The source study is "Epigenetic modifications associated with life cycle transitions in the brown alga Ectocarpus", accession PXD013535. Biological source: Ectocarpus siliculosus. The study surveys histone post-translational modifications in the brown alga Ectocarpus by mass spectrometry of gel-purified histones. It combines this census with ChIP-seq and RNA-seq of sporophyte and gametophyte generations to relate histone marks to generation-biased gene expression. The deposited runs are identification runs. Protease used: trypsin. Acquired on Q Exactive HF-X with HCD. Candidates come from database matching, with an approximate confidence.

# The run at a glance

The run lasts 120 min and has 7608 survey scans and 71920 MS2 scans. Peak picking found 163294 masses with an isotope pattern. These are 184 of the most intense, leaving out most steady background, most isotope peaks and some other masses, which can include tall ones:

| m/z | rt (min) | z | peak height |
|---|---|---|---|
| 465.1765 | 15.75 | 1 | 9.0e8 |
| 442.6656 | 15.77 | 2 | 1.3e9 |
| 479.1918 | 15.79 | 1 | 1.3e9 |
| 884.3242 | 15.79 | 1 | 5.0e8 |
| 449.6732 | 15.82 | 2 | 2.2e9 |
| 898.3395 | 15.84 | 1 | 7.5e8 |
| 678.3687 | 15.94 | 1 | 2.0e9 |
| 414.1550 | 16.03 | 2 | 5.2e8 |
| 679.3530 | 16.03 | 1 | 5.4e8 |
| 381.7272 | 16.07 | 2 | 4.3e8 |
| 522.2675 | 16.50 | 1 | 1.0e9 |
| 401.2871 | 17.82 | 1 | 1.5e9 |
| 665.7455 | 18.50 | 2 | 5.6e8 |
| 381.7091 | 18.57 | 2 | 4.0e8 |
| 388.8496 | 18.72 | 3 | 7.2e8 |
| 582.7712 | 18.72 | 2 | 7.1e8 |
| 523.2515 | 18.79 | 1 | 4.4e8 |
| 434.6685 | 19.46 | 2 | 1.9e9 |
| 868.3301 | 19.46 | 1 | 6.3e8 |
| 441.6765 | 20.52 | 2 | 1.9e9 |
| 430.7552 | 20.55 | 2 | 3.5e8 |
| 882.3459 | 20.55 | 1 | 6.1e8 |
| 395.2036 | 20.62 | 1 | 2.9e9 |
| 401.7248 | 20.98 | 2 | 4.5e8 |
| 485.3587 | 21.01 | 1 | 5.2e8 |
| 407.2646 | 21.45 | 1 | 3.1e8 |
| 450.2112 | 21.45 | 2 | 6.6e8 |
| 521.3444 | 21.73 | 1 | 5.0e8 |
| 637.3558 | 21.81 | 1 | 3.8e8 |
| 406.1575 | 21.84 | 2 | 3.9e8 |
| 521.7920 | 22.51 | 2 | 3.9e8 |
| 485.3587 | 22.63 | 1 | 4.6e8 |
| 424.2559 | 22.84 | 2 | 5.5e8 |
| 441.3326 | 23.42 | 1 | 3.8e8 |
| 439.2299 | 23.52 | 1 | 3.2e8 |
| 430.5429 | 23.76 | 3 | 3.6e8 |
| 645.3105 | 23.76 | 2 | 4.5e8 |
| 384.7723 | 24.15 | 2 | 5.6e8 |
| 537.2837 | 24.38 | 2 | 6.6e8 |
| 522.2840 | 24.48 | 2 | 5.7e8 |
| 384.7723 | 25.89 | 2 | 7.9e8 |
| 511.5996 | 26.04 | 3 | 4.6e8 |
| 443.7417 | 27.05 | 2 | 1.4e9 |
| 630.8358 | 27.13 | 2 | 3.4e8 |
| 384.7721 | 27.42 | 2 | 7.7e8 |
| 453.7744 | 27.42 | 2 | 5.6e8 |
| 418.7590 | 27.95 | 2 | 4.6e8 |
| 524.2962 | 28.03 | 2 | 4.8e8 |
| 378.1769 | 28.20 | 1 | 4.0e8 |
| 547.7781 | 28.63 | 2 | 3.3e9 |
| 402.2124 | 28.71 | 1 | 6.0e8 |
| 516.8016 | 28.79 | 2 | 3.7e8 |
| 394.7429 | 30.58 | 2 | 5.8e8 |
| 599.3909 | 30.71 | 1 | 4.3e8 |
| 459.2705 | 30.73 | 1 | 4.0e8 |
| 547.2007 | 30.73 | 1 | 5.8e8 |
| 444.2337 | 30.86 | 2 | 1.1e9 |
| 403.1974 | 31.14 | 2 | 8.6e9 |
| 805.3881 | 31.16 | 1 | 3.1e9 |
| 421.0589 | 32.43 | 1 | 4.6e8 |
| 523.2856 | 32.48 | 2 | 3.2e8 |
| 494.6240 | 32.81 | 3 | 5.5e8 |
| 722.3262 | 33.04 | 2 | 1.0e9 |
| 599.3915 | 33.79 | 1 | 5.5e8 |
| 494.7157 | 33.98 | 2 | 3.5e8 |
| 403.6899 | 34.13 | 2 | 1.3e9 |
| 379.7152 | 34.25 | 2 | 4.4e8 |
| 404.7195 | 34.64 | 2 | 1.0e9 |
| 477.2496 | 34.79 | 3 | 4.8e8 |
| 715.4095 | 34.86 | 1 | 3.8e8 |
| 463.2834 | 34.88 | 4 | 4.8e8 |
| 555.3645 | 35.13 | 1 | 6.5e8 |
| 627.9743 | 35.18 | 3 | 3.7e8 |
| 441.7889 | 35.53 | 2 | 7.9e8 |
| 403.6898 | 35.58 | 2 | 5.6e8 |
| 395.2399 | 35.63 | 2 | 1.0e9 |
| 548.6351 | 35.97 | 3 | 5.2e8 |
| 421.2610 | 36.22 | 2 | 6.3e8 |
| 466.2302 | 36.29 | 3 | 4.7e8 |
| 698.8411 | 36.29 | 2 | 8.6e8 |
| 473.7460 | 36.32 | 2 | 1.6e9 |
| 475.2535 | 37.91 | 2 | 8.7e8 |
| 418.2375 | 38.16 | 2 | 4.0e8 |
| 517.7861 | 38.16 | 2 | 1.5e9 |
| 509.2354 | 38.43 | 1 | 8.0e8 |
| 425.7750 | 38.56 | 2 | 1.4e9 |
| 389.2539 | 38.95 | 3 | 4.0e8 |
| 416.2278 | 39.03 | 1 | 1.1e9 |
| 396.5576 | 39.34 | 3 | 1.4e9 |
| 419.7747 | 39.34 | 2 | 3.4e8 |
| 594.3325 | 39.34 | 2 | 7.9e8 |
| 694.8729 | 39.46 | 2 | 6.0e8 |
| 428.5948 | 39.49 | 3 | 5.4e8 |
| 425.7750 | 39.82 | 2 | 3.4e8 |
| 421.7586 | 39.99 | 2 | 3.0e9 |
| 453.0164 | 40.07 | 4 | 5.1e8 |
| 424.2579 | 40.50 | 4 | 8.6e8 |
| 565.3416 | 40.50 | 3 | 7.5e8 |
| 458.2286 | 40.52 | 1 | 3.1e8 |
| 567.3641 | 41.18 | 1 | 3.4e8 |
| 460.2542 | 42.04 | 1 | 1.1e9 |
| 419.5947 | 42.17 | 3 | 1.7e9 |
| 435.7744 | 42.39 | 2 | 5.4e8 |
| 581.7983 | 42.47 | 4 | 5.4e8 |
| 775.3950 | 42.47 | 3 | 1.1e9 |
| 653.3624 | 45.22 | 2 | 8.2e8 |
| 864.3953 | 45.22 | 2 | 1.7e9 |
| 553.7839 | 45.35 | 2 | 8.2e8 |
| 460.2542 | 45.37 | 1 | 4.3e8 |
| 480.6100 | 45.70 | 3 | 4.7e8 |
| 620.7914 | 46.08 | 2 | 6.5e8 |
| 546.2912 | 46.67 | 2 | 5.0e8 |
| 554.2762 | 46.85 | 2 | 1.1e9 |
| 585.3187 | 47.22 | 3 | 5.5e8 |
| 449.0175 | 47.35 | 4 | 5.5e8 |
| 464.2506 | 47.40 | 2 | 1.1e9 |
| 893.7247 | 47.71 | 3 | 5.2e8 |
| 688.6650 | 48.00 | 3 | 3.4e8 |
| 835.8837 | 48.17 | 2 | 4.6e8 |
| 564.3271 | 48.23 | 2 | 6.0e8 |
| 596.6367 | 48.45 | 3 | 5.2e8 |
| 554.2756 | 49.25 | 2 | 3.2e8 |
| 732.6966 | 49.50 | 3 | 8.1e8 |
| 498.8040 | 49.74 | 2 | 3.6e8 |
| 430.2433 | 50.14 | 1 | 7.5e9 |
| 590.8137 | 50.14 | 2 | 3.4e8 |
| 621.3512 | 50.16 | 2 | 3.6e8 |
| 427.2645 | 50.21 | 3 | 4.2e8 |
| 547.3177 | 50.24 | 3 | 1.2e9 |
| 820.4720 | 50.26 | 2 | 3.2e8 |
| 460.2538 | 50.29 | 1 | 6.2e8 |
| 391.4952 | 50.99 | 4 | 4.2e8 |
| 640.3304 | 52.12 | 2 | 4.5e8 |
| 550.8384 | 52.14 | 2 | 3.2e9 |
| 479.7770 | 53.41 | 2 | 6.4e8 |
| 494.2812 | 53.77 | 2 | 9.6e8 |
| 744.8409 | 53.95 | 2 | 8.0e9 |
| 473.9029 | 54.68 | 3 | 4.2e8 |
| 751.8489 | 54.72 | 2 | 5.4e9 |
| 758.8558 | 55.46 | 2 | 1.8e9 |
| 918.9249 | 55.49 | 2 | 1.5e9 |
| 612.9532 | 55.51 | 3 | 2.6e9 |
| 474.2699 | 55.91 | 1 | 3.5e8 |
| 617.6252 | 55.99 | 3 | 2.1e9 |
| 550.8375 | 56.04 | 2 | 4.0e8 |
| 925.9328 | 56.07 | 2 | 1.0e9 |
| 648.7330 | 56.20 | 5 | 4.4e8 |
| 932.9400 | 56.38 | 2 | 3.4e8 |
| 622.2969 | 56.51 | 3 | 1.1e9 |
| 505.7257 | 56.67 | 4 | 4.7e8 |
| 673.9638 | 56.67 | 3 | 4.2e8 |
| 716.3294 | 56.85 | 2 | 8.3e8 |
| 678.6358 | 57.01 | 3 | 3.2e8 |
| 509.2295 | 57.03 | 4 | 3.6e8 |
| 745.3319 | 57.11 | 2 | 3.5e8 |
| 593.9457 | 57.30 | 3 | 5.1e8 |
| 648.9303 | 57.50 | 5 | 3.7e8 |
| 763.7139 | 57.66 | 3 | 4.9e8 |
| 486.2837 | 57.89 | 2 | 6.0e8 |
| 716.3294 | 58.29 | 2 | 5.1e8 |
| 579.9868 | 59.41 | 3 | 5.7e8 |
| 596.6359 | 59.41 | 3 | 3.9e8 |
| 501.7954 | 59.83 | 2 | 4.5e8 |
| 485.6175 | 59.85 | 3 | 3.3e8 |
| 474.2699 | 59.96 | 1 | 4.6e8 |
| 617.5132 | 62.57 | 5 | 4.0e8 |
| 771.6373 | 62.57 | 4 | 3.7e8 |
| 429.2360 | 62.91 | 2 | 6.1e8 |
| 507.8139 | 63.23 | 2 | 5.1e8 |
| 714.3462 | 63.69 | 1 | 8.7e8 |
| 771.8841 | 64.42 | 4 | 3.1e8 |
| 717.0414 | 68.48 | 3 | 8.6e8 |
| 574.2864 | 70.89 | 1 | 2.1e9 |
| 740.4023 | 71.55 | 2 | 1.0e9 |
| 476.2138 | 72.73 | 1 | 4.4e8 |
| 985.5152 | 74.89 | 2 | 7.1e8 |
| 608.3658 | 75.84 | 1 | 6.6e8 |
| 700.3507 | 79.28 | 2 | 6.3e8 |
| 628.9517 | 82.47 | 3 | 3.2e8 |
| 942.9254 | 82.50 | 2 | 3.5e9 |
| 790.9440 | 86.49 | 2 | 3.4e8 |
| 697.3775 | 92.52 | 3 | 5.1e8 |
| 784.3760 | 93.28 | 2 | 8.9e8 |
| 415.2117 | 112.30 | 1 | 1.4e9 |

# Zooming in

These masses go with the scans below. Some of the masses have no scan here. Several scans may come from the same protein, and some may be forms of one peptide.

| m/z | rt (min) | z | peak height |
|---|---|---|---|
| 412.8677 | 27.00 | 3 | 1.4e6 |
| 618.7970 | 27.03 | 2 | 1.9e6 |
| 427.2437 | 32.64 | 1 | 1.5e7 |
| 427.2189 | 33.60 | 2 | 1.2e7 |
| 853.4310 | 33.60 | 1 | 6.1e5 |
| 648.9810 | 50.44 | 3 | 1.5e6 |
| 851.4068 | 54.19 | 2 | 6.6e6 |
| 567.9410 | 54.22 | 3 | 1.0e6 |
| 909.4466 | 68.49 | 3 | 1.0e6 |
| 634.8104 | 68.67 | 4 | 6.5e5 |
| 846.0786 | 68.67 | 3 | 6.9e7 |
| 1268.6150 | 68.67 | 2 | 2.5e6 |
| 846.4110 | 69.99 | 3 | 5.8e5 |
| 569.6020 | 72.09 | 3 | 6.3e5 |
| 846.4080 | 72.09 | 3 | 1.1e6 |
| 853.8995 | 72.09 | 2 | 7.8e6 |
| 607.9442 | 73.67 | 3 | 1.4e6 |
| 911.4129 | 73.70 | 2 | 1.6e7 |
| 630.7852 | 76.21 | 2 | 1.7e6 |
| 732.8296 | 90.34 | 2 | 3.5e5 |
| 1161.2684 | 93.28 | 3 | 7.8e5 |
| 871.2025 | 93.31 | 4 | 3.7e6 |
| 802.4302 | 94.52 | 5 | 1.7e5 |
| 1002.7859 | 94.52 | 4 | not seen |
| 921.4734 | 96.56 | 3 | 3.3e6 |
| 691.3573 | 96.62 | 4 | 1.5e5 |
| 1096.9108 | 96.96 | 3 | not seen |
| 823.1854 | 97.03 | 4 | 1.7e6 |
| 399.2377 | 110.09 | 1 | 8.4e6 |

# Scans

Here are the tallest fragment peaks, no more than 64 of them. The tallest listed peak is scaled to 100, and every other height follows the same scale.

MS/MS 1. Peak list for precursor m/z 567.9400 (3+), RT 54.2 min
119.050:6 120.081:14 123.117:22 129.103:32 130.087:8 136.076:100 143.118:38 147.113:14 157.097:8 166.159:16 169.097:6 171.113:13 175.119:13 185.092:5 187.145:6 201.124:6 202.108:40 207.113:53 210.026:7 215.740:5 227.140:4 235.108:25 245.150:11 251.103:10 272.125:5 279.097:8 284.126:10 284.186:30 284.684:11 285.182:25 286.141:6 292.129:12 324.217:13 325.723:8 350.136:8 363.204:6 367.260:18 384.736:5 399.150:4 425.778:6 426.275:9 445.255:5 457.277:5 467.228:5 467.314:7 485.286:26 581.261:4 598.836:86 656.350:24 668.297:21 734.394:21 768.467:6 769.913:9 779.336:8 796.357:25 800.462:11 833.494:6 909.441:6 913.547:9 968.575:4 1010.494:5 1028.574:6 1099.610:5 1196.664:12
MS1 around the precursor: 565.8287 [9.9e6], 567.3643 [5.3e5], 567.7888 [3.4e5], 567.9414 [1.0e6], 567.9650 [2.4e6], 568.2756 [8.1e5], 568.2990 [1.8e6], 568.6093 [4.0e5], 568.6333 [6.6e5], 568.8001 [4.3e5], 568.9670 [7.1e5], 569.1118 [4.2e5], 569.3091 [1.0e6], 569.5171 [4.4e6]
Fragment assignments: immonium Y (136.076) | a2 (143.118) | y6 (796.357) | y5 (668.297) | y1 (175.119) | b2 (171.113) | y6-NH3 (779.336) | internal-DYA (350.136) | b3 (286.141) | y7 (909.441) | y3 (467.228) | y8 (1010.494) | y4 (581.261)
Rank 1: GIDYAATTIQSNYER (firm)
Protein: Manganese stabilising protein (PsbO, D8LG03)

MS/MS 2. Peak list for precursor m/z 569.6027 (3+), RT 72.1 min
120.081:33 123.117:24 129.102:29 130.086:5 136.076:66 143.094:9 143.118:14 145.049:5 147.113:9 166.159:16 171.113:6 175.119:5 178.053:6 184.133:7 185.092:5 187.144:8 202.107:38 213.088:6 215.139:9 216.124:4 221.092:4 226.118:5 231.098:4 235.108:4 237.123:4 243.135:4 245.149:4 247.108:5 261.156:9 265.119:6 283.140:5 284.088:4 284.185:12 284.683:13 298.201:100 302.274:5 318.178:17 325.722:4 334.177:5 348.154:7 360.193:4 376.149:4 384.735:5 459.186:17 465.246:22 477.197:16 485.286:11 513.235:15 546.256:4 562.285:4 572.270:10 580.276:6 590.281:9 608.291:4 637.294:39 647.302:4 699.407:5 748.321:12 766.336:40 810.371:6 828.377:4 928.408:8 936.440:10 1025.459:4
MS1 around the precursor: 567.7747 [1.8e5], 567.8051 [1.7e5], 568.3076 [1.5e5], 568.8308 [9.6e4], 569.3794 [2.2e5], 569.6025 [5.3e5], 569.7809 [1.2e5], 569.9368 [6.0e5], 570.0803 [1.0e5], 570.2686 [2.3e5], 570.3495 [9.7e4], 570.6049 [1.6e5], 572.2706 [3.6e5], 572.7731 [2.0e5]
Fragment assignments: immonium Y (136.076) | y7 (766.336) | y6 (637.294) | immonium F (120.081) | y1-H2O (129.102) | y4 (465.246) | y3 (318.178) | b4-H2O (477.197) | internal-GI-CO (143.118) | y7-H2O (748.321) | y9 (936.440) | b5-H2O (590.281) | internal-TL (215.139) | y2 (261.156) | y1 (147.113) | internal-TL-CO (187.144) | b7-H2O (810.371) | b2-H2O (213.088) | internal-GI (171.113) | internal-TY (265.119) | y5 (580.276) | internal-LYG (334.177) | y1-NH3 (130.086) | internal-TY-H2O (247.108) | b7 (828.377) | internal-YG (221.092) | internal-IE (243.135) | internal-TY-CO (237.123) | b3-H2O (376.149) | b2 (231.098) | b5 (608.291)
Rank 1: ETYTLYGIEGDFGNK (firm)
Protein: Manganese stabilising protein (PsbO, D8LG03)

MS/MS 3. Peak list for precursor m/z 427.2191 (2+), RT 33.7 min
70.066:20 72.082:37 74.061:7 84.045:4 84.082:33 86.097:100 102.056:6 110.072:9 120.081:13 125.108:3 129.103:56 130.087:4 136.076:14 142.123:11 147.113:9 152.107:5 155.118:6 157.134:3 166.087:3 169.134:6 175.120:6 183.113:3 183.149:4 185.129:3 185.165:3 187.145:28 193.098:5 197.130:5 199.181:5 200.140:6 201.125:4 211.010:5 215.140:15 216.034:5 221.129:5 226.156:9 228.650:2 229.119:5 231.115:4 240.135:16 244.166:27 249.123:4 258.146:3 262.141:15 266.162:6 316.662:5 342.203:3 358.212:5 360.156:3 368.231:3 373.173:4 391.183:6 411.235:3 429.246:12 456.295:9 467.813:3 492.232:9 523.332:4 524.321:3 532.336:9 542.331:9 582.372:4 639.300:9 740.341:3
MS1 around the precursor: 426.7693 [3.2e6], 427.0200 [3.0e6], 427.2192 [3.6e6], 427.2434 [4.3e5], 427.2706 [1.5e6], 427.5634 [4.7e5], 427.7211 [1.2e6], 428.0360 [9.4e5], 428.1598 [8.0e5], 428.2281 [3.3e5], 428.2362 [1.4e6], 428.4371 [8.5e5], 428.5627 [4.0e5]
Fragment assignments: immonium L/I (86.097) | immonium K-NH3 (84.082) | a2 (187.145) | b2 (215.140) | y2 (262.141) | immonium F (120.081) | y5 (639.300) | y4 (492.232) | immonium T (74.061) | immonium E (102.056) | y3 (391.183) | b2-H2O (197.130) | immonium E-H2O (84.045) | y3-H2O (373.173) | y6 (740.341)
Rank 1: LTFTEKD (good)
Protein: Manganese stabilising protein (PsbO, D8LG03)

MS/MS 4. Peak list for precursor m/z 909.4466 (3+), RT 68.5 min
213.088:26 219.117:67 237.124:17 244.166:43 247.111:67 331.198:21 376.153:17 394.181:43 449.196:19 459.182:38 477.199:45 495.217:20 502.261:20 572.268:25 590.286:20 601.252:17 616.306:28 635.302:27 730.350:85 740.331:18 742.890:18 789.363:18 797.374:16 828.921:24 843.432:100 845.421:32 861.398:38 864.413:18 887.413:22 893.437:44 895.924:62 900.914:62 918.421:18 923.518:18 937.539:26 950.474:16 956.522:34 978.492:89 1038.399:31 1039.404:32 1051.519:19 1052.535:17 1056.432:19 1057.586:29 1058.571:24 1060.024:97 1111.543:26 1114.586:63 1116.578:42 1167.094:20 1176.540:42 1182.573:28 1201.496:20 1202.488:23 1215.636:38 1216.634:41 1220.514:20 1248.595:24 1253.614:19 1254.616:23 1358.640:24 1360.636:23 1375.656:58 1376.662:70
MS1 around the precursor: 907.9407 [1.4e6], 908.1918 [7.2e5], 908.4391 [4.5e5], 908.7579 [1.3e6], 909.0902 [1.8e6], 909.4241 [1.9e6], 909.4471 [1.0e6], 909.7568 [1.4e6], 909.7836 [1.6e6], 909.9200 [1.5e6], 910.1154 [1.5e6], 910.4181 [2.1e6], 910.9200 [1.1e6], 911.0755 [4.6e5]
Fragment assignments: y19++ (1060.024) | y18++ (978.492) | b4-H2O (477.199) | y16++ (893.437) | y20++ (1116.578) | b2-H2O (213.088) | y22++ (1248.595) | y15++ (828.921) | b4 (495.217) | b5-H2O (590.286) | y21++ (1167.094) | b19++ (1051.519) | y13++ (742.890) | y8 (923.518) | b3-H2O (376.153)
Rank 1: ETYTLYGIEGDFGNKDGKLTFTEK (good)
Protein: Manganese stabilising protein (PsbO, D8LG03)

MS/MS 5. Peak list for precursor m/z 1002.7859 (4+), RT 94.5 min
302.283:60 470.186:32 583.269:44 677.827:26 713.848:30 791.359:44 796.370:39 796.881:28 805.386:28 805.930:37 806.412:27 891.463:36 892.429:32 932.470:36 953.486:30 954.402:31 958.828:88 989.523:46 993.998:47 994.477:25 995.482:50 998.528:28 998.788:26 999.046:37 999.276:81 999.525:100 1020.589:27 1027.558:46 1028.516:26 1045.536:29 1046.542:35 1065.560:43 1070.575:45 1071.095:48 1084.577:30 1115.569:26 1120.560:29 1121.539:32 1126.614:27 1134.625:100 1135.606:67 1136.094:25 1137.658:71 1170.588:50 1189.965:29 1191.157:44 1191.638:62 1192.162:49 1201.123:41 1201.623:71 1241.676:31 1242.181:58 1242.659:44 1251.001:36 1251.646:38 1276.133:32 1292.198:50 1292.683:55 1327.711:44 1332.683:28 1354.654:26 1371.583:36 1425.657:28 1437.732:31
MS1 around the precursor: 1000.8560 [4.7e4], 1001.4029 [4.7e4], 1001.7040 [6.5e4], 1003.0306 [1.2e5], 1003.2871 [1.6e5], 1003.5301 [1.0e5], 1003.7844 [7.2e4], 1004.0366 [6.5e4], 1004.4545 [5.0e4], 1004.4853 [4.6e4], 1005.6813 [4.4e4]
Fragment assignments: y19++ (1134.625) | y21++ isotope (1242.181) | y22++ (1292.198) | y18++ (1070.575) | y23++ (1327.711) | y20++ (1191.157) | b8 (892.429) | y21++ (1241.676) | b10 (1120.560) | b15-H2O++ (805.386) | parent-NH3++++ (998.528) | b13 (1425.657) | y9 (1020.589) | b12 (1354.654) | b12++ (677.827)
Rank 1: LTFTEKDGIDYAATTIQSNYERIPFLFTVKDLVAK (good)
Protein: Manganese stabilising protein (PsbO, D8LG03)

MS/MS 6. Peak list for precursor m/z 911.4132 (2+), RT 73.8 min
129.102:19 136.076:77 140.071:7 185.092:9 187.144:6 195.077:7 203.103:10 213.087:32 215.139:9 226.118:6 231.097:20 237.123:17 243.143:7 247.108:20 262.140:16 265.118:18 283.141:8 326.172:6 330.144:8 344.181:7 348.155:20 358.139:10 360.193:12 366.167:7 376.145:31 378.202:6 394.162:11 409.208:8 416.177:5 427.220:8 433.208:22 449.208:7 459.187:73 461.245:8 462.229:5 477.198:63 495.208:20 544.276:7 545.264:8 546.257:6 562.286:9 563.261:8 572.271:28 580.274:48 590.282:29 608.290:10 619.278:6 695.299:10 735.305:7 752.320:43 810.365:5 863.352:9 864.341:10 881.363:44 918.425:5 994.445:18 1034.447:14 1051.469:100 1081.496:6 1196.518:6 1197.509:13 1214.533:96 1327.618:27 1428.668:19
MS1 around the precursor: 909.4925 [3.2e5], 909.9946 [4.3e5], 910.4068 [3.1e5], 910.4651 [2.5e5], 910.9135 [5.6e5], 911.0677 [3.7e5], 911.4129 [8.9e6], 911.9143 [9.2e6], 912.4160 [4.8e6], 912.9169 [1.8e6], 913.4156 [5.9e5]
Compared with scan 2, the neutral mass is about 115.03 Da heavier. Shared peaks include that scan's b2 and b5. Moved by the same mass: that scan's y1 to 262.140 (y2 here), y3 to 433.208 (y4 here), y4 to 580.274 (y5 here), y5 to 695.299 (y6 here), y6 to 752.320 (y7 here).
Fragment assignments: y10 (1051.469) | y11 (1214.533) | immonium Y (136.076) | b4-H2O (477.198) | y5 (580.274) | y8 (881.363) | y7 (752.320) | b2-H2O (213.087) | b5-H2O (590.282) | y12 (1327.618) | y4 (433.208) | b4 (495.208) | b2 (231.097) | internal-TY-H2O (247.108) | y13 (1428.668) | y9 (994.445) | internal-TY (265.118) | internal-TY-CO (237.123) | y2 (262.140) | y10-NH3 (1034.447) | y11-NH3 (1197.509) | internal-YTL-H2O (360.193) | b3 (394.162) | a2 (203.103) | y6 (695.299) | b5 (608.290) | y8-NH3 (864.341) | y8-H2O (863.352) | internal-TL (215.139) | a3 (366.167) | internal-TL-CO (187.144) | internal-YTL (378.202) | y11-H2O (1196.518) | y4-NH3 (416.177) | b7-H2O (810.365)
Rank 1: ETYTLYGIEGDFGNKD (firm)
Protein: Manganese stabilising protein (PsbO, D8LG03)

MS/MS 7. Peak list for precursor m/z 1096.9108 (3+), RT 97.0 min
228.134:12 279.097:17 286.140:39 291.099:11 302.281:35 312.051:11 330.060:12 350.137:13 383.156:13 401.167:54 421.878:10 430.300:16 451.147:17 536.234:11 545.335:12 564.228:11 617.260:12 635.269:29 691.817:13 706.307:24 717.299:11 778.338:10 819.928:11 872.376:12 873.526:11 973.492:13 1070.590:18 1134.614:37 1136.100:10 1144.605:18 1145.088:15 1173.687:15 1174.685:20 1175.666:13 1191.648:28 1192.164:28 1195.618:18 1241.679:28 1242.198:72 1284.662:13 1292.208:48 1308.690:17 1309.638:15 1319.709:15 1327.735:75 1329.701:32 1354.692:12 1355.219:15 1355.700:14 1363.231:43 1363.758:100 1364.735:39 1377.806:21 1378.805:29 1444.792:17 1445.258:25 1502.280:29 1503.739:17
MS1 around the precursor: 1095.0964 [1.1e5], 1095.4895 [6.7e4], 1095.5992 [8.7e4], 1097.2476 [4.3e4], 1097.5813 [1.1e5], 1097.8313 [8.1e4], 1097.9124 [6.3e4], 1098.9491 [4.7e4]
Against scan 5, this peptide measures about 719.40 Da lighter. Recurring here: that scan's y18++, y19++, y21++, y22++ and y23++. Shifted by that mass: that scan's b10 to 401.167 (b4 here).
Fragment assignments: y23++ (1327.735) | b4 (401.167) | y22++ (1292.208) | y24++ (1363.231) | b3 (286.140) | y19++ (1134.614) | y12 isotope (1378.805) | y26++ (1502.280) | b6 (635.269) | y21++ (1241.679) | b7 (706.307) | y12 (1377.806) | y18++ (1070.590) | internal-DY (279.097) | y25++ (1444.792) | y4 (430.300) | b4-H2O (383.156) | b6-H2O (617.260) | y5 (545.335) | a5 (536.234) | y8 (873.526) | b5 (564.228)
Rank 1: DGIDYAATTIQSNYERIPFLFTVKDLVAK (good)
Protein: Manganese stabilising protein (PsbO, D8LG03)

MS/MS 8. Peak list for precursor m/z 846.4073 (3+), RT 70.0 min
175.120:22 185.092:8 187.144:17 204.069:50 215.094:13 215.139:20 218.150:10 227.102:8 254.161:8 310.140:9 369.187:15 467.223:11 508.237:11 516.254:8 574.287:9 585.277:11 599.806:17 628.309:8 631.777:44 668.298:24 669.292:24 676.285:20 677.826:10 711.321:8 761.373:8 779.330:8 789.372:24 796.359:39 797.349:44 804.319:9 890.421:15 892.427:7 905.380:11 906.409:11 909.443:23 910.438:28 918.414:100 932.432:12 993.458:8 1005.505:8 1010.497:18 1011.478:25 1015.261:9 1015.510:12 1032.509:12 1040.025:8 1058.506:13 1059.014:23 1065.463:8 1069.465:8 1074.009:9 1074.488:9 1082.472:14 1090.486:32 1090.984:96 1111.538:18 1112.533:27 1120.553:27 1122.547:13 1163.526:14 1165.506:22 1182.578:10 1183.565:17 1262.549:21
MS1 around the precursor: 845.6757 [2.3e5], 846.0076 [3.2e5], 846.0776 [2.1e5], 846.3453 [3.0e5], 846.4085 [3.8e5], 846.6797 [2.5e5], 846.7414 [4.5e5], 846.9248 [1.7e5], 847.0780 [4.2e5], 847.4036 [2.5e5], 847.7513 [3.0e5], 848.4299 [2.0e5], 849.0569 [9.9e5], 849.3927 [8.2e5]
Fragment assignments: y6 (797.349) | y7 (910.438) | b10 (1120.553) | y9 (1112.533) | y8 (1011.478) | y5 (668.298) | y1 (175.120) | b2 (215.139) | y10 (1183.565) | a2 (187.144) | y3 (467.223) | b12++ (677.826) | b5-H2O (574.287) | y6-H2O (779.330) | y8-H2O (993.458) | b9 (1005.505) | b8 (892.427)
Rank 1: LTFTEKDGIDYAATTIQ(deam)SNYER (tentative); or LTFTEKDGIDYAATTIQSNYER as its M+1 isotope (speculative); or LTFTEKDGIDYAATTIQSN(deam)YER (speculative)
Protein: Manganese stabilising protein (PsbO, D8LG03), if the peptide is right

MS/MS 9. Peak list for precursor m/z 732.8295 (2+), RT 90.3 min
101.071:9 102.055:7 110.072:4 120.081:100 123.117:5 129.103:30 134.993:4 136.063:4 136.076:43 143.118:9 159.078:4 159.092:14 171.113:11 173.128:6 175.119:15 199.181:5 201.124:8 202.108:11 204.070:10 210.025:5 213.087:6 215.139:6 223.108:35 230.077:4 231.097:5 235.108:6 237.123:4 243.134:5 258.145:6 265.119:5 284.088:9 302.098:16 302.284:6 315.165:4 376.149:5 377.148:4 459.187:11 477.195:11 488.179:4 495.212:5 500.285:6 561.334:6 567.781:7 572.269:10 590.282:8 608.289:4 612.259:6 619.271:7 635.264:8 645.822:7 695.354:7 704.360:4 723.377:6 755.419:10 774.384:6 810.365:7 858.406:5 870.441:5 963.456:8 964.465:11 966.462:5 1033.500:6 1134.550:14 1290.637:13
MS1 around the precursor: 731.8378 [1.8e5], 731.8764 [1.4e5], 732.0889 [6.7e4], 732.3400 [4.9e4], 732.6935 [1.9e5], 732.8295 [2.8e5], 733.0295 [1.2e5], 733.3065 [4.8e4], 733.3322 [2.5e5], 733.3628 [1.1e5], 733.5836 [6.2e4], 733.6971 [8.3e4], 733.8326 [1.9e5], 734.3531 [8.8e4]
Compared with scan 2, the neutral mass is about 242.14 Da lighter. Shared peaks include scan 2's b2 and b5. Moved by the same mass: that scan's y4 to 223.108 (y2 here).
Fragment assignments: immonium F (120.081) | immonium Y (136.076) | y2 (223.108) | internal-EGD (302.098) | b4-H2O (477.195) | internal-EGD-H2O (284.088) | b5-H2O (590.282) | b7-H2O (810.365) | a1 (102.055) | y6-H2O (619.271) | b2-H2O (213.087) | b4 (495.212) | b2 (231.097) | b3-H2O (376.149) | y4-H2O (377.148) | b5 (608.289)
Rank 1: ETYTLYGIEGDFG (good)
Protein: Manganese stabilising protein (PsbO, D8LG03)

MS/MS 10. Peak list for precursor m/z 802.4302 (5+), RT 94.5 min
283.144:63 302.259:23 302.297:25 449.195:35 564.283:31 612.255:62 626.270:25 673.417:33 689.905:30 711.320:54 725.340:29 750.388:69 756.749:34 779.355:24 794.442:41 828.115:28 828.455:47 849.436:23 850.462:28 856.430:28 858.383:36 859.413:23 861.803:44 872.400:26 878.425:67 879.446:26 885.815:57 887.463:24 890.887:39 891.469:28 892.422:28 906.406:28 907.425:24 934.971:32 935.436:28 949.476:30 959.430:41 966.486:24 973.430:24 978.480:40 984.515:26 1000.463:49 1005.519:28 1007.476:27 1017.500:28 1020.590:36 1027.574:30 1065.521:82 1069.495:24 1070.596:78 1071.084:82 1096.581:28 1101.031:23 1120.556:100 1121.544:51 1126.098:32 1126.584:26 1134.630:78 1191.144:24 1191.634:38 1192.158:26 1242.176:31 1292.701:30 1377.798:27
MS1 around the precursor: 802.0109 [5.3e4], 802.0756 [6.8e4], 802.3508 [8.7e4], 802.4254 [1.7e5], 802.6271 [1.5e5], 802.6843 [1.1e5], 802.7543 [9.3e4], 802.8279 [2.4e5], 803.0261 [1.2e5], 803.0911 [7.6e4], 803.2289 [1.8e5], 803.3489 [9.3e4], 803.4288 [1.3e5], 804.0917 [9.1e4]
Same neutral mass as scan 5, at another charge and at about the same time. Shared peaks include scan 5's b8, b10, y9, y18++, y19++ and y20++.
Fragment assignments: b10 (1120.556) | y18++ (1070.596) | y19++ (1134.630) | y21+++ isotope (828.455) | y22+++ (861.803) | y20+++ (794.442) | b18++ (978.480) | y9 (1020.590) | y19+++ (756.749) | y6 (673.417) | b17++ (934.971) | y19-NH3++ (1126.098) | b9 (1005.519) | b8 (892.422) | y21+++ (828.115) | y12 (1377.798) | y20++ (1191.144)
Rank 1: LTFTEKDGIDYAATTIQSNYERIPFLFTVKDLVAK (good)
Protein: Manganese stabilising protein (PsbO, D8LG03)

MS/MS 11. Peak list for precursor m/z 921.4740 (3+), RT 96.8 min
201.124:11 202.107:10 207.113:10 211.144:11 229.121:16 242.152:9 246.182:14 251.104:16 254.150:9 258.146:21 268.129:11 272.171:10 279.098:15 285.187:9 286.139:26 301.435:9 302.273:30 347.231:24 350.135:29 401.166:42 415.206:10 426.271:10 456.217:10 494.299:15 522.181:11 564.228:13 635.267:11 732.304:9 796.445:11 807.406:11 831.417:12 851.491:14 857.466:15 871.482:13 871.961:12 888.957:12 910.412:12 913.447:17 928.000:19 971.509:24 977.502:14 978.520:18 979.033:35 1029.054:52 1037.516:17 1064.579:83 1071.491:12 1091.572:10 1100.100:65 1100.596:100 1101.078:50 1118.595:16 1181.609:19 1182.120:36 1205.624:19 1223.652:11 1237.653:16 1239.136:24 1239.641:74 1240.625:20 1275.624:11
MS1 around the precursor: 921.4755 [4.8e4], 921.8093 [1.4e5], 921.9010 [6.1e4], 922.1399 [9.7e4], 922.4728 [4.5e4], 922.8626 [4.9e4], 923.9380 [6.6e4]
Against scan 7, the neutral mass is about 526.31 Da lighter. The peaks in common include scan 7's b3, b4, b5 and b6. Moved by the same mass, divided by the ion's charge: that scan's y12 to 851.491 (y7 here), y21++ to 978.520 (y16++ here), y22++ to 1029.054 (y17++ here), y23++ to 1064.579 (y18++ here), y24++ to 1100.100 (y19++ here).
Fragment assignments: y19++ isotope (1100.596) | y18++ (1064.579) | y19++ (1100.100) | y17++ (1029.054) | b4 (401.166) | y20++ isotope (1182.120) | internal-DYA (350.135) | b3 (286.139) | y21++ (1239.136) | y3 (347.231) | a3 (258.146) | y15++ (928.000) | y20++ (1181.609) | y16++ (978.520) | y4 (494.299) | y7 (851.491) | y2 (246.182) | b5 (564.228) | y14++ (871.482) | b6 (635.267) | b3-H2O (268.129) | y19-NH3++ (1091.572)
Rank 1: DGIDYAATTIQSNYERIPFLFTVK (firm)
Protein: Manganese stabilising protein (PsbO, D8LG03)

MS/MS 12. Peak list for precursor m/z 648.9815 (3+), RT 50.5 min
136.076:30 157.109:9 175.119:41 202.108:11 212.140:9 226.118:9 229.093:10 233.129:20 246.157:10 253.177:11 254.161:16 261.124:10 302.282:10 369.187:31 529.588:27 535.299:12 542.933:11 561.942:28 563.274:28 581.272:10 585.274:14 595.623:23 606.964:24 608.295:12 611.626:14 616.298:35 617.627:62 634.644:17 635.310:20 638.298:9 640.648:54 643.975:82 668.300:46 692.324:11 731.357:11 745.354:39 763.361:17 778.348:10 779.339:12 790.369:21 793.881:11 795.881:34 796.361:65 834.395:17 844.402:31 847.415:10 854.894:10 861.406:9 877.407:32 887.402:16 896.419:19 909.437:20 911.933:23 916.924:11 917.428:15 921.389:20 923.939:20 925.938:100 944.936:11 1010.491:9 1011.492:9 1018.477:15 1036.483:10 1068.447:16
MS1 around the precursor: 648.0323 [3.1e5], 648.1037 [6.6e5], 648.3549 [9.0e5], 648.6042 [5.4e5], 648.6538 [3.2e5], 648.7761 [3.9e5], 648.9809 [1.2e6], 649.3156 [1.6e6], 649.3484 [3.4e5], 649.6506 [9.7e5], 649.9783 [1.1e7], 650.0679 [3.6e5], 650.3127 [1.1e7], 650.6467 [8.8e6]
Relative to scan 1, this peptide measures about 243.12 Da heavier. Recurring here: that scan's y1, y4, y5, y6, y7 and y8.
Fragment assignments: y6 (796.361) | y5 (668.300) | y1 (175.119) | b7-H2O (745.354) | b16-NH3++ (877.407) | immonium Y (136.076) | y7 (909.437) | b7 (763.361) | b8 (834.395) | b9-H2O (917.428) | b10-H2O (1018.477) | y6-NH3 (779.339) | b14-NH3++ (731.357) | b6 (692.324) | y6-H2O (778.348) | y4 (581.272) | b10 (1036.483) | y8 isotope (1011.492) | b2-H2O (226.118) | y1-H2O (157.109) | y8 (1010.491)
Rank 1: KDGIDYAATTIQSNYER (firm)
Protein: Manganese stabilising protein (PsbO, D8LG03)

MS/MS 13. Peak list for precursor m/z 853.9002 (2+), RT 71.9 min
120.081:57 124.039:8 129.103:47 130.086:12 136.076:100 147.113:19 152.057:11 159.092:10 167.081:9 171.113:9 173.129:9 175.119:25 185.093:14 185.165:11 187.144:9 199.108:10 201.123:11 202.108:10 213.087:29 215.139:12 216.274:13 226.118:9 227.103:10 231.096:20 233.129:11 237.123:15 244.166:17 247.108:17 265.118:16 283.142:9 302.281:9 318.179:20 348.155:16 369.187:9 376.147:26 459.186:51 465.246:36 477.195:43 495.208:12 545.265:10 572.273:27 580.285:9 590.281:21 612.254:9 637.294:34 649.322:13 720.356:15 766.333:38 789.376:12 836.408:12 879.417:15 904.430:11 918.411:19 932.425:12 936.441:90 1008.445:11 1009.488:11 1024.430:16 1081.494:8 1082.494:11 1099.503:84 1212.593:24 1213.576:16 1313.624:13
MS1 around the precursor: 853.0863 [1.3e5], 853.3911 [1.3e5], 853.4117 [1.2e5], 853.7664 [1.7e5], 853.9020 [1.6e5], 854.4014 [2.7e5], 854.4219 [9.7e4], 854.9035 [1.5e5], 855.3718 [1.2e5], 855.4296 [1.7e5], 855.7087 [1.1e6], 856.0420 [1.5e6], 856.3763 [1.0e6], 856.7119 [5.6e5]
The same neutral mass as scan 2, in a different charge state and at about the same time. Recurring here: scan 2's b2, y1, y3, y4, y6, y7 and y9.
Fragment assignments: immonium Y (136.076) | y9 (936.441) | y10 (1099.503) | immonium F (120.081) | y1-H2O (129.103) | b4-H2O (477.195) | y7 (766.333) | y4 (465.246) | y6 (637.294) | b2-H2O (213.087) | b3-H2O (376.147) | y11 (1212.593) | b5-H2O (590.281) | y3 (318.179) | b2 (231.096) | y1 (147.113) | internal-TY-H2O (247.108) | internal-TY (265.118) | y8 (879.417) | internal-TY-CO (237.123) | y12 (1313.624) | y1-NH3 (130.086) | y14++ (789.376) | b4 (495.208) | internal-TL (215.139) | y10-NH3 (1082.494) | internal-TL-CO (187.144) | internal-GI (171.113) | y10-H2O (1081.494)
Rank 1: ETYTLYGIEGDFGNK (firm)
Protein: Manganese stabilising protein (PsbO, D8LG03)

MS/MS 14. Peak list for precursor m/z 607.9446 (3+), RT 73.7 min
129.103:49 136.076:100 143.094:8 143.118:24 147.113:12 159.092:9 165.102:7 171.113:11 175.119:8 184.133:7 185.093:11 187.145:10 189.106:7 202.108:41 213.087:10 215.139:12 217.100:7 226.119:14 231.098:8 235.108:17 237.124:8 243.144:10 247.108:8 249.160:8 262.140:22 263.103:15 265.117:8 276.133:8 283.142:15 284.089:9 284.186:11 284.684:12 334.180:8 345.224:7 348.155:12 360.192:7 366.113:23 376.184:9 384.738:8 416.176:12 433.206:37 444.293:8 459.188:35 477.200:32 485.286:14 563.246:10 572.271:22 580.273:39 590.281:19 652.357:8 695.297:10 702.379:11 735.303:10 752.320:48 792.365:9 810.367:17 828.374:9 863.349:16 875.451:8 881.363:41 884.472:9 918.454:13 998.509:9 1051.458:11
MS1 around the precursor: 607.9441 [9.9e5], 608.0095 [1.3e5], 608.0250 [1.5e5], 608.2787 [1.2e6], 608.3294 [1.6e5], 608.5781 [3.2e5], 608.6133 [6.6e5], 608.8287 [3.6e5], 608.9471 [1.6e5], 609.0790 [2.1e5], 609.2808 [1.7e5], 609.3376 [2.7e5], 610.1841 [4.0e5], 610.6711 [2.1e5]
The same neutral mass as scan 6, in a different charge state and at about the same time. Shared peaks include scan 6's b2, y2, y4, y5, y6, y7, y8 and y10.
Fragment assignments: immonium Y (136.076) | y7 (752.320) | y8 (881.363) | y5 (580.273) | y4 (433.206) | b4-H2O (477.200) | internal-GI-CO (143.118) | y2 (262.140) | b5-H2O (590.281) | internal-DF-CO (235.108) | b7-H2O (810.367) | y8-H2O (863.349) | internal-DF (263.103) | y6++ (348.155) | internal-TL (215.139) | y4-NH3 (416.176) | internal-GI (171.113) | y10 (1051.458) | b2-H2O (213.087) | y6 (695.297) | internal-NK (243.144) | y5-NH3 (563.246) | internal-TL-CO (187.145) | y7-NH3 (735.303) | y3 (376.184) | b7 (828.374) | b2 (231.098) | internal-TY-CO (237.124) | internal-TY-H2O (247.108) | internal-TY (265.117)
Rank 1: ETYTLYGIEGDFGNKD (firm)
Protein: Manganese stabilising protein (PsbO, D8LG03)

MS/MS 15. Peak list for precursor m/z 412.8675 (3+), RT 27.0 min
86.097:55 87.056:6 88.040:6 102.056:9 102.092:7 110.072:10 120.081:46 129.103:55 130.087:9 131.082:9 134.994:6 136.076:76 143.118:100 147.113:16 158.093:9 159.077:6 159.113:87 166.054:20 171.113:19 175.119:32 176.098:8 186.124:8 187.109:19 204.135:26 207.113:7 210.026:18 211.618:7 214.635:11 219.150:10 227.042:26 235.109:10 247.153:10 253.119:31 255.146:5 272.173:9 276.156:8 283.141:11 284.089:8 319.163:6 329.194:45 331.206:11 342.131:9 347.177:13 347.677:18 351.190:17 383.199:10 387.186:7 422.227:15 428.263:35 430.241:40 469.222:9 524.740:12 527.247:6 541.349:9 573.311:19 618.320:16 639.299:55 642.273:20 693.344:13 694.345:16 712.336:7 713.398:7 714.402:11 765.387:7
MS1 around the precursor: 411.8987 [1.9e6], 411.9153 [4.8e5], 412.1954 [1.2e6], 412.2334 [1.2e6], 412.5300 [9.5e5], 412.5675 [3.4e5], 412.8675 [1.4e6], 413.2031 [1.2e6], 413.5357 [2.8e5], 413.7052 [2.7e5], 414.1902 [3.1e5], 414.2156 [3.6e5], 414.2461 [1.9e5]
Fragment assignments: a2 (143.118) | immonium L/I (86.097) | y1-H2O (129.103) | immonium F (120.081) | y2 (204.135) | y2-NH3 (187.109) | b2 (171.113) | y1 (147.113) | y6 (618.320) | y10-H2O++ (524.740) | y7++ (383.199) | y9++ (469.222) | y1-NH3 (130.087) | immonium E (102.056) | y2-H2O (186.124) | y7 (765.387) | y3 (319.163) | immonium N (87.056) | immonium D (88.040)
Rank 1: GIEGDFGNKDGK (firm)
Protein: Manganese stabilising protein (PsbO, D8LG03)

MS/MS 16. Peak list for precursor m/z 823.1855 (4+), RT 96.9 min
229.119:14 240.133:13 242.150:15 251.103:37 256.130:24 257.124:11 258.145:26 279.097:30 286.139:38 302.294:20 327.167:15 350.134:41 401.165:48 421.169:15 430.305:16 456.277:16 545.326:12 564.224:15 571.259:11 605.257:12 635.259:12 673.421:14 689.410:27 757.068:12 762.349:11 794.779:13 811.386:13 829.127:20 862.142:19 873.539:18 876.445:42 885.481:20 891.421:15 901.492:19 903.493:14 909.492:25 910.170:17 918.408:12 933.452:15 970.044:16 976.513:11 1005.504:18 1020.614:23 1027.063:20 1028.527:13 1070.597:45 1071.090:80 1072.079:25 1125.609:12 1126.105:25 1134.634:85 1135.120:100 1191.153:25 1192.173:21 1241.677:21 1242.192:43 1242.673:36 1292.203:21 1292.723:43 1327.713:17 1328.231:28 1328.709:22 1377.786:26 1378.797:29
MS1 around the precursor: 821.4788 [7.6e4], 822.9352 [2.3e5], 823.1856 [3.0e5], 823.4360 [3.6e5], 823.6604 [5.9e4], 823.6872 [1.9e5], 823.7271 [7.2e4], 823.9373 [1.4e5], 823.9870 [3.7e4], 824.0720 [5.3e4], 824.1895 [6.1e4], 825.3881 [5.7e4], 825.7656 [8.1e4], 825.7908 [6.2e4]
Fragment assignments: y19++ (1134.634) | y18++ isotope (1071.090) | b4 (401.165) | y18++ (1070.597) | internal-DYA (350.134) | b3 (286.139) | y12 isotope (1378.797) | y12++ (689.410) | a3 (258.145) | y12 (1377.786) | y20++ (1191.153) | y19-NH3++ (1126.105) | y9 (1020.614) | y21++ (1241.677) | y22++ (1292.203) | y17++ (1027.063) | y23+++ (885.481) | y8 (873.539) | y23++ (1327.713) | y4 (430.305) | internal-VKDL (456.277) | y16++ (970.044) | internal-DYAA (421.169) | b5 (564.224) | y6 (673.421) | b6 (635.259) | y19-H2O++ (1125.609) | y5 (545.326)
Rank 1: DGIDYAATTIQSNYERIPFLFTVKDLVAK as its M+1 isotope (firm)
Protein: Manganese stabilising protein (PsbO, D8LG03)

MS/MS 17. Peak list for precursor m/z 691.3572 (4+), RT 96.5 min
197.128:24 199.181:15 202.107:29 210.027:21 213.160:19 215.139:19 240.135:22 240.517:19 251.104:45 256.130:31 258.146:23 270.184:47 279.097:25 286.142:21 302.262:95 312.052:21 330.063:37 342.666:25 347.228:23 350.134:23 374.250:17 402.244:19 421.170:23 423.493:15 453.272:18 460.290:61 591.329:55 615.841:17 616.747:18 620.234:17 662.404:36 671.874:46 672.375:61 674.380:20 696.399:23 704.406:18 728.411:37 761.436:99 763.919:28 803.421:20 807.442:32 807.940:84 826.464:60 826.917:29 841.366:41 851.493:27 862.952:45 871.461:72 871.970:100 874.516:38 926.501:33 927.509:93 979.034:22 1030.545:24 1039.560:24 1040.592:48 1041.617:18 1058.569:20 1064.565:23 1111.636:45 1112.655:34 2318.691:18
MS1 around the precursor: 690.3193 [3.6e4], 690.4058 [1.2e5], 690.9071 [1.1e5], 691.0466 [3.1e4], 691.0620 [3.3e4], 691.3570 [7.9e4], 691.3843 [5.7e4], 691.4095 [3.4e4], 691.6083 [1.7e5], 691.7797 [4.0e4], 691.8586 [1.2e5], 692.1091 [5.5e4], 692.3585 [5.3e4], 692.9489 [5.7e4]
The same neutral mass as scan 11, in a different charge state and at about the same time. The peaks in common include scan 11's b3, y3, y7 and y18++.
Fragment assignments: y14++ isotope (871.970) | y14++ (871.461) | y14-NH3++ (862.952) | y13++ (807.442) | y12++ (763.919) | y7 (851.493) | y3 (347.228) | y18++ (1064.565) | a3 (258.146) | b3 (286.142)
Rank 1: DGIDYAATTIQSNYERIPFLFTVK (good)
Protein: Manganese stabilising protein (PsbO, D8LG03)

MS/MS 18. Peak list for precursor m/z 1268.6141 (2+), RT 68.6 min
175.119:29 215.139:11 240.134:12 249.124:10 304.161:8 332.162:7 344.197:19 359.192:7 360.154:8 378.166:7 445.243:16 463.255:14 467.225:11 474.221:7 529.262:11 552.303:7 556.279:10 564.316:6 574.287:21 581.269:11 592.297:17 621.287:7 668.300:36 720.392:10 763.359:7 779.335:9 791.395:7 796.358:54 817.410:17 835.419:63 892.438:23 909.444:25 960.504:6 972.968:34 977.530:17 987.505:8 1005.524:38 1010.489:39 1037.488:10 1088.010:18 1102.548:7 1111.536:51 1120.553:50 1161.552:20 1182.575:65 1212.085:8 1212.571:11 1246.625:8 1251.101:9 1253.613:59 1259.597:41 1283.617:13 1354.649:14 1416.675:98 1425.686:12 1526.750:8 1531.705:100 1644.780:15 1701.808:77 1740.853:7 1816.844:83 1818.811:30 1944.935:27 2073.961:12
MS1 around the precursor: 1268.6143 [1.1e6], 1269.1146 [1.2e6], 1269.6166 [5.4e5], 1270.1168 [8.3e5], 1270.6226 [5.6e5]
Against scan 12, the neutral mass is about 591.29 Da heavier. Shared peaks include scan 12's y1, y4, y5, y6, y7 and y8. Moved by the same mass: scan 12's b6 to 1283.617 (b11 here), b7 to 1354.649 (b12 here), b8 to 1425.686 (b13 here).
Fragment assignments: y13 (1531.705) | y12 (1416.675) | y16 (1816.844) | y15 (1701.808) | y10 (1182.575) | b7 (835.419) | y11 (1253.613) | y6 (796.358) | y9 (1111.536) | b10 (1120.553) | parent-H2O++ (1259.597) | y8 (1010.489) | b9 (1005.524) | y5 (668.300) | y17++ (972.968) | y1 (175.119) | y17 (1944.935) | y7 (909.444) | b8 (892.438) | b5-H2O (574.287) | y20++ (1161.552) | b3-H2O (344.197) | y19++ (1088.010) | b7-H2O (817.410) | a9 (977.530) | b5 (592.297) | b4-H2O (445.243) | y14 (1644.780) | b4 (463.255) | b12 (1354.649) | b11 (1283.617) | b13 (1425.686) | y18 (2073.961) | y4 (581.269) | b2 (215.139) | y3 (467.225) | y18++ (1037.488) | internal-TF (249.124) | b6 (720.392) | y6-NH3 (779.335) | b14 (1526.750) | b9-H2O (987.505) | internal-FTE-H2O (360.154) | y2 (304.161) | internal-TEK (359.192) | internal-FTE (378.166) | b10-H2O (1102.548) | internal-TEKD (474.221) | b16 (1740.853)
Rank 1: LTFTEKDGIDYAATTIQSNYER (firm)
Protein: Manganese stabilising protein (PsbO, D8LG03)

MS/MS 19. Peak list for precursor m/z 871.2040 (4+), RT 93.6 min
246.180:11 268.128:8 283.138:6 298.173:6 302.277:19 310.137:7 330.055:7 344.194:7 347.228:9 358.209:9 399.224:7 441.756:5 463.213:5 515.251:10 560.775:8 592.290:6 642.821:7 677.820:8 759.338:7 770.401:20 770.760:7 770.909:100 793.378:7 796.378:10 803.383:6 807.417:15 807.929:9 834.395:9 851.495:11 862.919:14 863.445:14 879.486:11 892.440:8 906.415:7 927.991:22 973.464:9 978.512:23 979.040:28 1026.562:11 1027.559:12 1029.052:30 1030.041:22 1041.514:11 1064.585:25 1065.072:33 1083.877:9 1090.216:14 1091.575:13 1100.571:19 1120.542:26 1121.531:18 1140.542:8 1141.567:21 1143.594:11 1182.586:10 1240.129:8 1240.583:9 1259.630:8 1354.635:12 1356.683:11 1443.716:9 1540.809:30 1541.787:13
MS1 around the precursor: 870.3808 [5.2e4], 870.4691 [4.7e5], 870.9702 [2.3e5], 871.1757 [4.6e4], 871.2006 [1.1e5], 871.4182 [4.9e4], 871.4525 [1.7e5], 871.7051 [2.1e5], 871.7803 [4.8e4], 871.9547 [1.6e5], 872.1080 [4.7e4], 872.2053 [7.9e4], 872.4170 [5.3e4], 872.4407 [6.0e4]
Relative to scan 5, the neutral mass is about 526.33 Da lighter. Recurring here: that scan's b8, b10, b12 and b12++. Moved by the same mass, divided by the ion's charge: that scan's y18++ to 807.417 (y13++ here), y20++ to 927.991 (y15++ here), y21++ to 978.512 (y16++ here), y22++ to 1029.052 (y17++ here).
Fragment assignments: y17++ (1029.052) | b10 (1120.542) | y18++ (1064.585) | y16++ (978.512) | y15++ (927.991) | y13++ (807.417) | y19-NH3++ (1091.575) | b12 (1354.635) | y7 (851.495) | y2 (246.180) | internal-IPF (358.209) | y3 (347.228) | b10++ (560.775) | b8 (892.440) | b22++ (1259.630) | b12++ (677.820) | b3-H2O (344.194) | b5 (592.290) | internal-IDYA (463.213)
Rank 1: LTFTEKDGIDYAATTIQSNYERIPFLFTVK (good)
Protein: Manganese stabilising protein (PsbO, D8LG03)

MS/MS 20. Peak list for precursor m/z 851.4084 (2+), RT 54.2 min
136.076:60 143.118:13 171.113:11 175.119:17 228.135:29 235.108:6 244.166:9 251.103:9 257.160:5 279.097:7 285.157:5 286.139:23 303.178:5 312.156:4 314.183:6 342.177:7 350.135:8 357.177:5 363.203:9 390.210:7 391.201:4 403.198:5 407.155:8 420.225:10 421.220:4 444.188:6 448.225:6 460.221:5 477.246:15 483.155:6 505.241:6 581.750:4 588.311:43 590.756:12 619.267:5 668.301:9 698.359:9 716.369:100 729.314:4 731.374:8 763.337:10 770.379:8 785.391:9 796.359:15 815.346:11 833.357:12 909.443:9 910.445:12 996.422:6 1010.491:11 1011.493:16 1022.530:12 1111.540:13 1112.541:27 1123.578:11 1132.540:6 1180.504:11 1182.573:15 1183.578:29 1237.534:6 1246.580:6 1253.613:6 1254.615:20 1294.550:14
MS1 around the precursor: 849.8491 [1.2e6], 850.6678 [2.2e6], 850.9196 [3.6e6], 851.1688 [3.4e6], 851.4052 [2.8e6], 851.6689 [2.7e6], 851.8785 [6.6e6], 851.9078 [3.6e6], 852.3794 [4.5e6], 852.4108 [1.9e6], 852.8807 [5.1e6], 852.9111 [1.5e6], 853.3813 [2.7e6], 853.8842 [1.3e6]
Same neutral mass as scan 1, in a different charge state and at about the same time. The peaks in common include that scan's b2, b3, y1, y5, y6, y7 and y8.
Fragment assignments: immonium Y (136.076) | b3 (286.139) | y1 (175.119) | y10 (1182.573) | y6 (796.359) | y9 (1111.540) | a2 (143.118) | b2 (171.113) | y8 (1010.491) | y5 (668.301) | y7 (909.443) | internal-DYA (350.135) | internal-NYE (407.155) | y11 (1253.613)
Rank 1: GIDYAATTIQSNYER (firm)
Protein: Manganese stabilising protein (PsbO, D8LG03)

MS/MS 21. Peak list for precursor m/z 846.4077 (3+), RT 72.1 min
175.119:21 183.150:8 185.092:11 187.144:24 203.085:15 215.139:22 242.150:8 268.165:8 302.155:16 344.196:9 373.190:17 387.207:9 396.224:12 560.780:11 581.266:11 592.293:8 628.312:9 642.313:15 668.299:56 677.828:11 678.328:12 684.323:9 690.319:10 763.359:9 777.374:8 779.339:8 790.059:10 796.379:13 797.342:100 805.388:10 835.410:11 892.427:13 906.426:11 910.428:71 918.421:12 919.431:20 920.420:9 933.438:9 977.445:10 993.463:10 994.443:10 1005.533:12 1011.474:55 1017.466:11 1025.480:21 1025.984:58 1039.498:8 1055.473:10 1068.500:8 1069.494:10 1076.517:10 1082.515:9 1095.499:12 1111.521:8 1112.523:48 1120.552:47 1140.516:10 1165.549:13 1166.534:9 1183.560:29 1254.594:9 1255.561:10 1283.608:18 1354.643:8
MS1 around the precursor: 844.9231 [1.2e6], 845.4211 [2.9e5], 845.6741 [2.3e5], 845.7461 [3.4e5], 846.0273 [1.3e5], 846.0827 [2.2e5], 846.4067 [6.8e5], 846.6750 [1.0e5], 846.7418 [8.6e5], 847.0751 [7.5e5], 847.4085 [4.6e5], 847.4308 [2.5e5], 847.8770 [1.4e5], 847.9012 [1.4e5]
Relative to scan 18, this peptide measures about 0.99 Da heavier. The peaks in common include scan 18's b7, b9, b10, b11, b12, y1, y4 and y5. Shifted by that mass: scan 18's y6 to 797.342, y7 to 910.428, y8 to 1011.474, y9 to 1112.523, y10 to 1183.560.
Fragment assignments: y6 (797.342) | y7 (910.428) | y5 (668.299) | y8 (1011.474) | y9 (1112.523) | b10 (1120.552) | y10 (1183.560) | a2 (187.144) | b2 (215.139) | y1 (175.119) | b11 (1283.608) | b11++ (642.313) | y10-H2O (1165.549) | b9 (1005.533) | y9-NH3 (1095.499) | b12++ isotope (678.328) | b10++ (560.780) | y4 (581.266) | b12++ (677.828) | b7 (835.410) | b15-H2O++ (805.388) | y8-H2O (993.463) | y8-NH3 (994.443) | y10-NH3 (1166.534) | y11 (1254.594) | b3-H2O (344.196) | y6-H2O (779.339) | b5 (592.293) | b12 (1354.643)
Rank 1: LTFTEKDGIDYAATTIQ(deam)SNYER (firm)
Protein: Manganese stabilising protein (PsbO, D8LG03)

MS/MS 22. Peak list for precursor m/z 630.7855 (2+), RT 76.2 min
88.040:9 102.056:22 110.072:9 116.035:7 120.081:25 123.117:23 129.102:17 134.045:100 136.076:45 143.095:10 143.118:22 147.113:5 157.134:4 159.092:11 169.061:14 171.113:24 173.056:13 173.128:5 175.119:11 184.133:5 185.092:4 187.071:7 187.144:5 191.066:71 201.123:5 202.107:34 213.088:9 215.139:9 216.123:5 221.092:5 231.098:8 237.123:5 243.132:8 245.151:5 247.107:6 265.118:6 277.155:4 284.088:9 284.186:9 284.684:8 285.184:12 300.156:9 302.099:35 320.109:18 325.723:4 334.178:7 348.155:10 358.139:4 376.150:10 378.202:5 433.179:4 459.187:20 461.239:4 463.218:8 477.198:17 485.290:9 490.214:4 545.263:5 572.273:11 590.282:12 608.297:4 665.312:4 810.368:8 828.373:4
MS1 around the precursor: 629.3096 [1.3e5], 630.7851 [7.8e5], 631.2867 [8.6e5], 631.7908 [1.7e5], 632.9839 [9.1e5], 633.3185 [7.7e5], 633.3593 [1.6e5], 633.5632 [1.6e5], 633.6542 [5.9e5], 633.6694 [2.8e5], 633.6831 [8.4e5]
Compared with scan 13, this peptide measures about 446.23 Da lighter. Recurring here: scan 13's b2. Moved by the same mass: scan 13's y6 to 191.066 (y2 here), y7 to 320.109 (y3 here), y9 to 490.214 (y5 here).
Fragment assignments: y1 (134.045) | y2 (191.066) | immonium Y (136.076) | y3-H2O (302.099) | internal-GI (171.113) | internal-GI-CO (143.118) | a1 (102.056) | y3 (320.109) | b4-H2O (477.198) | internal-EG-H2O (169.061) | y2-H2O (173.056) | b5-H2O (590.282) | b3-H2O (376.150) | b2-H2O (213.088) | internal-GIE (300.156) | immonium D (88.040) | internal-TL (215.139) | internal-IE (243.132) | b7-H2O (810.368) | b2 (231.098) | internal-YGIE (463.218) | internal-LYG (334.178) | y1-H2O (116.035) | internal-EG (187.071) | internal-TY-H2O (247.107) | internal-TY (265.118) | internal-TY-CO (237.123) | internal-YG (221.092) | internal-YTL (378.202) | internal-TL-CO (187.144) | internal-LY (277.155) | b5 (608.297) | y5 (490.214) | b7 (828.373)
Rank 1: ETYTLYGIEGD (firm)
Protein: Manganese stabilising protein (PsbO, D8LG03)

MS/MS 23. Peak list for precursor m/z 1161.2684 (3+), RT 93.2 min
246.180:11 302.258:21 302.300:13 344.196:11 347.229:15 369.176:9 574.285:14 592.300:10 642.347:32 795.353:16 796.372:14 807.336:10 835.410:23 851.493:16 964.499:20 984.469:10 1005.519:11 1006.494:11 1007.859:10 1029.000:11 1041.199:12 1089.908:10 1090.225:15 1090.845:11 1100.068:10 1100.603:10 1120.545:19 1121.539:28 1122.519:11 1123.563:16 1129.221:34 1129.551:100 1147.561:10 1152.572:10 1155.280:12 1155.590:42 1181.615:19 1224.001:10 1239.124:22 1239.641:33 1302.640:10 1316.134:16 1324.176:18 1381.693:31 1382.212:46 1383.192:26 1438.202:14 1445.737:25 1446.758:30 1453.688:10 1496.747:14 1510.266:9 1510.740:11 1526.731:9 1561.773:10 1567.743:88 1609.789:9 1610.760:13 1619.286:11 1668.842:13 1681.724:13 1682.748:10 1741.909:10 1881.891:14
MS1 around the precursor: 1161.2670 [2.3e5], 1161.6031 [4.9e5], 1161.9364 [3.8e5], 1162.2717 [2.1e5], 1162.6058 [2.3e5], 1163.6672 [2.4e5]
Same neutral mass as scan 19, in a different charge state and at about the same time. The peaks in common include that scan's b5, b10, y2, y3 and y7.
Fragment assignments: parent-NH3+++ (1155.590) | y24++ (1381.693) | y25++ (1445.737) | b7 (835.410) | y21++ (1239.124) | y20++ (1181.615) | b10 (1120.545) | y23++ (1324.176) | b23++ (1316.134) | y7 (851.493) | y29+++ (1123.563) | y3 (347.229) | b25++ (1438.202) | b5-H2O (574.285) | b15-NH3 (1610.760) | b3-H2O (344.196) | b9 (1005.519) | y2 (246.180) | b5 (592.300) | y14 (1741.909) | y19++ (1100.068) | y26++ (1510.266) | b14 (1526.731) | b15-H2O (1609.789)
Rank 1: LTFTEKDGIDYAATTIQSNYERIPFLFTVK (good)
Protein: Manganese stabilising protein (PsbO, D8LG03)

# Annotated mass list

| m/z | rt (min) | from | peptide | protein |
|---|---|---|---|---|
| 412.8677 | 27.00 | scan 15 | GIEGDFGNKDGK | PsbO |
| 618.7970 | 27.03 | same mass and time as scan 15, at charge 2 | GIEGDFGNKDGK | PsbO |
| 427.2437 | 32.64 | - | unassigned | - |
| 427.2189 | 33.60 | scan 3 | LTFTEKD | PsbO |
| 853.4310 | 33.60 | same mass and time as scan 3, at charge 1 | LTFTEKD | PsbO |
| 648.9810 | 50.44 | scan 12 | KDGIDYAATTIQSNYER | PsbO |
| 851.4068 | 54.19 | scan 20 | GIDYAATTIQSNYER | PsbO |
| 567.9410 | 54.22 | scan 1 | GIDYAATTIQSNYER | PsbO |
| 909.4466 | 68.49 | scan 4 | ETYTLYGIEGDFGNKDGKLTFTEK | PsbO |
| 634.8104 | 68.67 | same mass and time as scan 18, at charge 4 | LTFTEKDGIDYAATTIQSNYER | PsbO |
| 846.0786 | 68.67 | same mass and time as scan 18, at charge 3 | LTFTEKDGIDYAATTIQSNYER | PsbO |
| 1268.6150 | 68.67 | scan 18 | LTFTEKDGIDYAATTIQSNYER | PsbO |
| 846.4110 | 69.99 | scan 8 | LTFTEKDGIDYAATTIQ(deam)SNYER (only a guess) | PsbO, if the peptide is right |
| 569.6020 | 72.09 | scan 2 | ETYTLYGIEGDFGNK | PsbO |
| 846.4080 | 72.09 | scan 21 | LTFTEKDGIDYAATTIQ(deam)SNYER | PsbO |
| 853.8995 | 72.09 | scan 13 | ETYTLYGIEGDFGNK | PsbO |
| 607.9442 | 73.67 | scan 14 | ETYTLYGIEGDFGNKD | PsbO |
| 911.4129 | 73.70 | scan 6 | ETYTLYGIEGDFGNKD | PsbO |
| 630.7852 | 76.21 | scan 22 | ETYTLYGIEGD | PsbO |
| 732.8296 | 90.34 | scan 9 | ETYTLYGIEGDFG | PsbO |
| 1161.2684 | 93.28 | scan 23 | LTFTEKDGIDYAATTIQSNYERIPFLFTVK | PsbO |
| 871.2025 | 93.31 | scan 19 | LTFTEKDGIDYAATTIQSNYERIPFLFTVK | PsbO |
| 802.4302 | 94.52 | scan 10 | LTFTEKDGIDYAATTIQSNYERIPFLFTVKDLVAK | PsbO |
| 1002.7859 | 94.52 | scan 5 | LTFTEKDGIDYAATTIQSNYERIPFLFTVKDLVAK | PsbO |
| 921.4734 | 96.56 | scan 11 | DGIDYAATTIQSNYERIPFLFTVK | PsbO |
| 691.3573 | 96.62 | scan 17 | DGIDYAATTIQSNYERIPFLFTVK | PsbO |
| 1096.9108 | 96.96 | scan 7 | DGIDYAATTIQSNYERIPFLFTVKDLVAK | PsbO |
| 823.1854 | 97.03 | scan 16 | DGIDYAATTIQSNYERIPFLFTVKDLVAK as its M+1 isotope | PsbO |
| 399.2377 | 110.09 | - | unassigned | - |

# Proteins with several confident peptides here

- Scans 1, 2, 3, 4, 5, 6, 7, 9, 10, 11, 12, 13, 14, 15, 16, 17, 18, 19, 20, 21, 22 and 23: 14 peptides of Manganese stabilising protein (PsbO, D8LG03). These scans cover residues 152-204 of its 325 residues. Scan 8 may belong here too.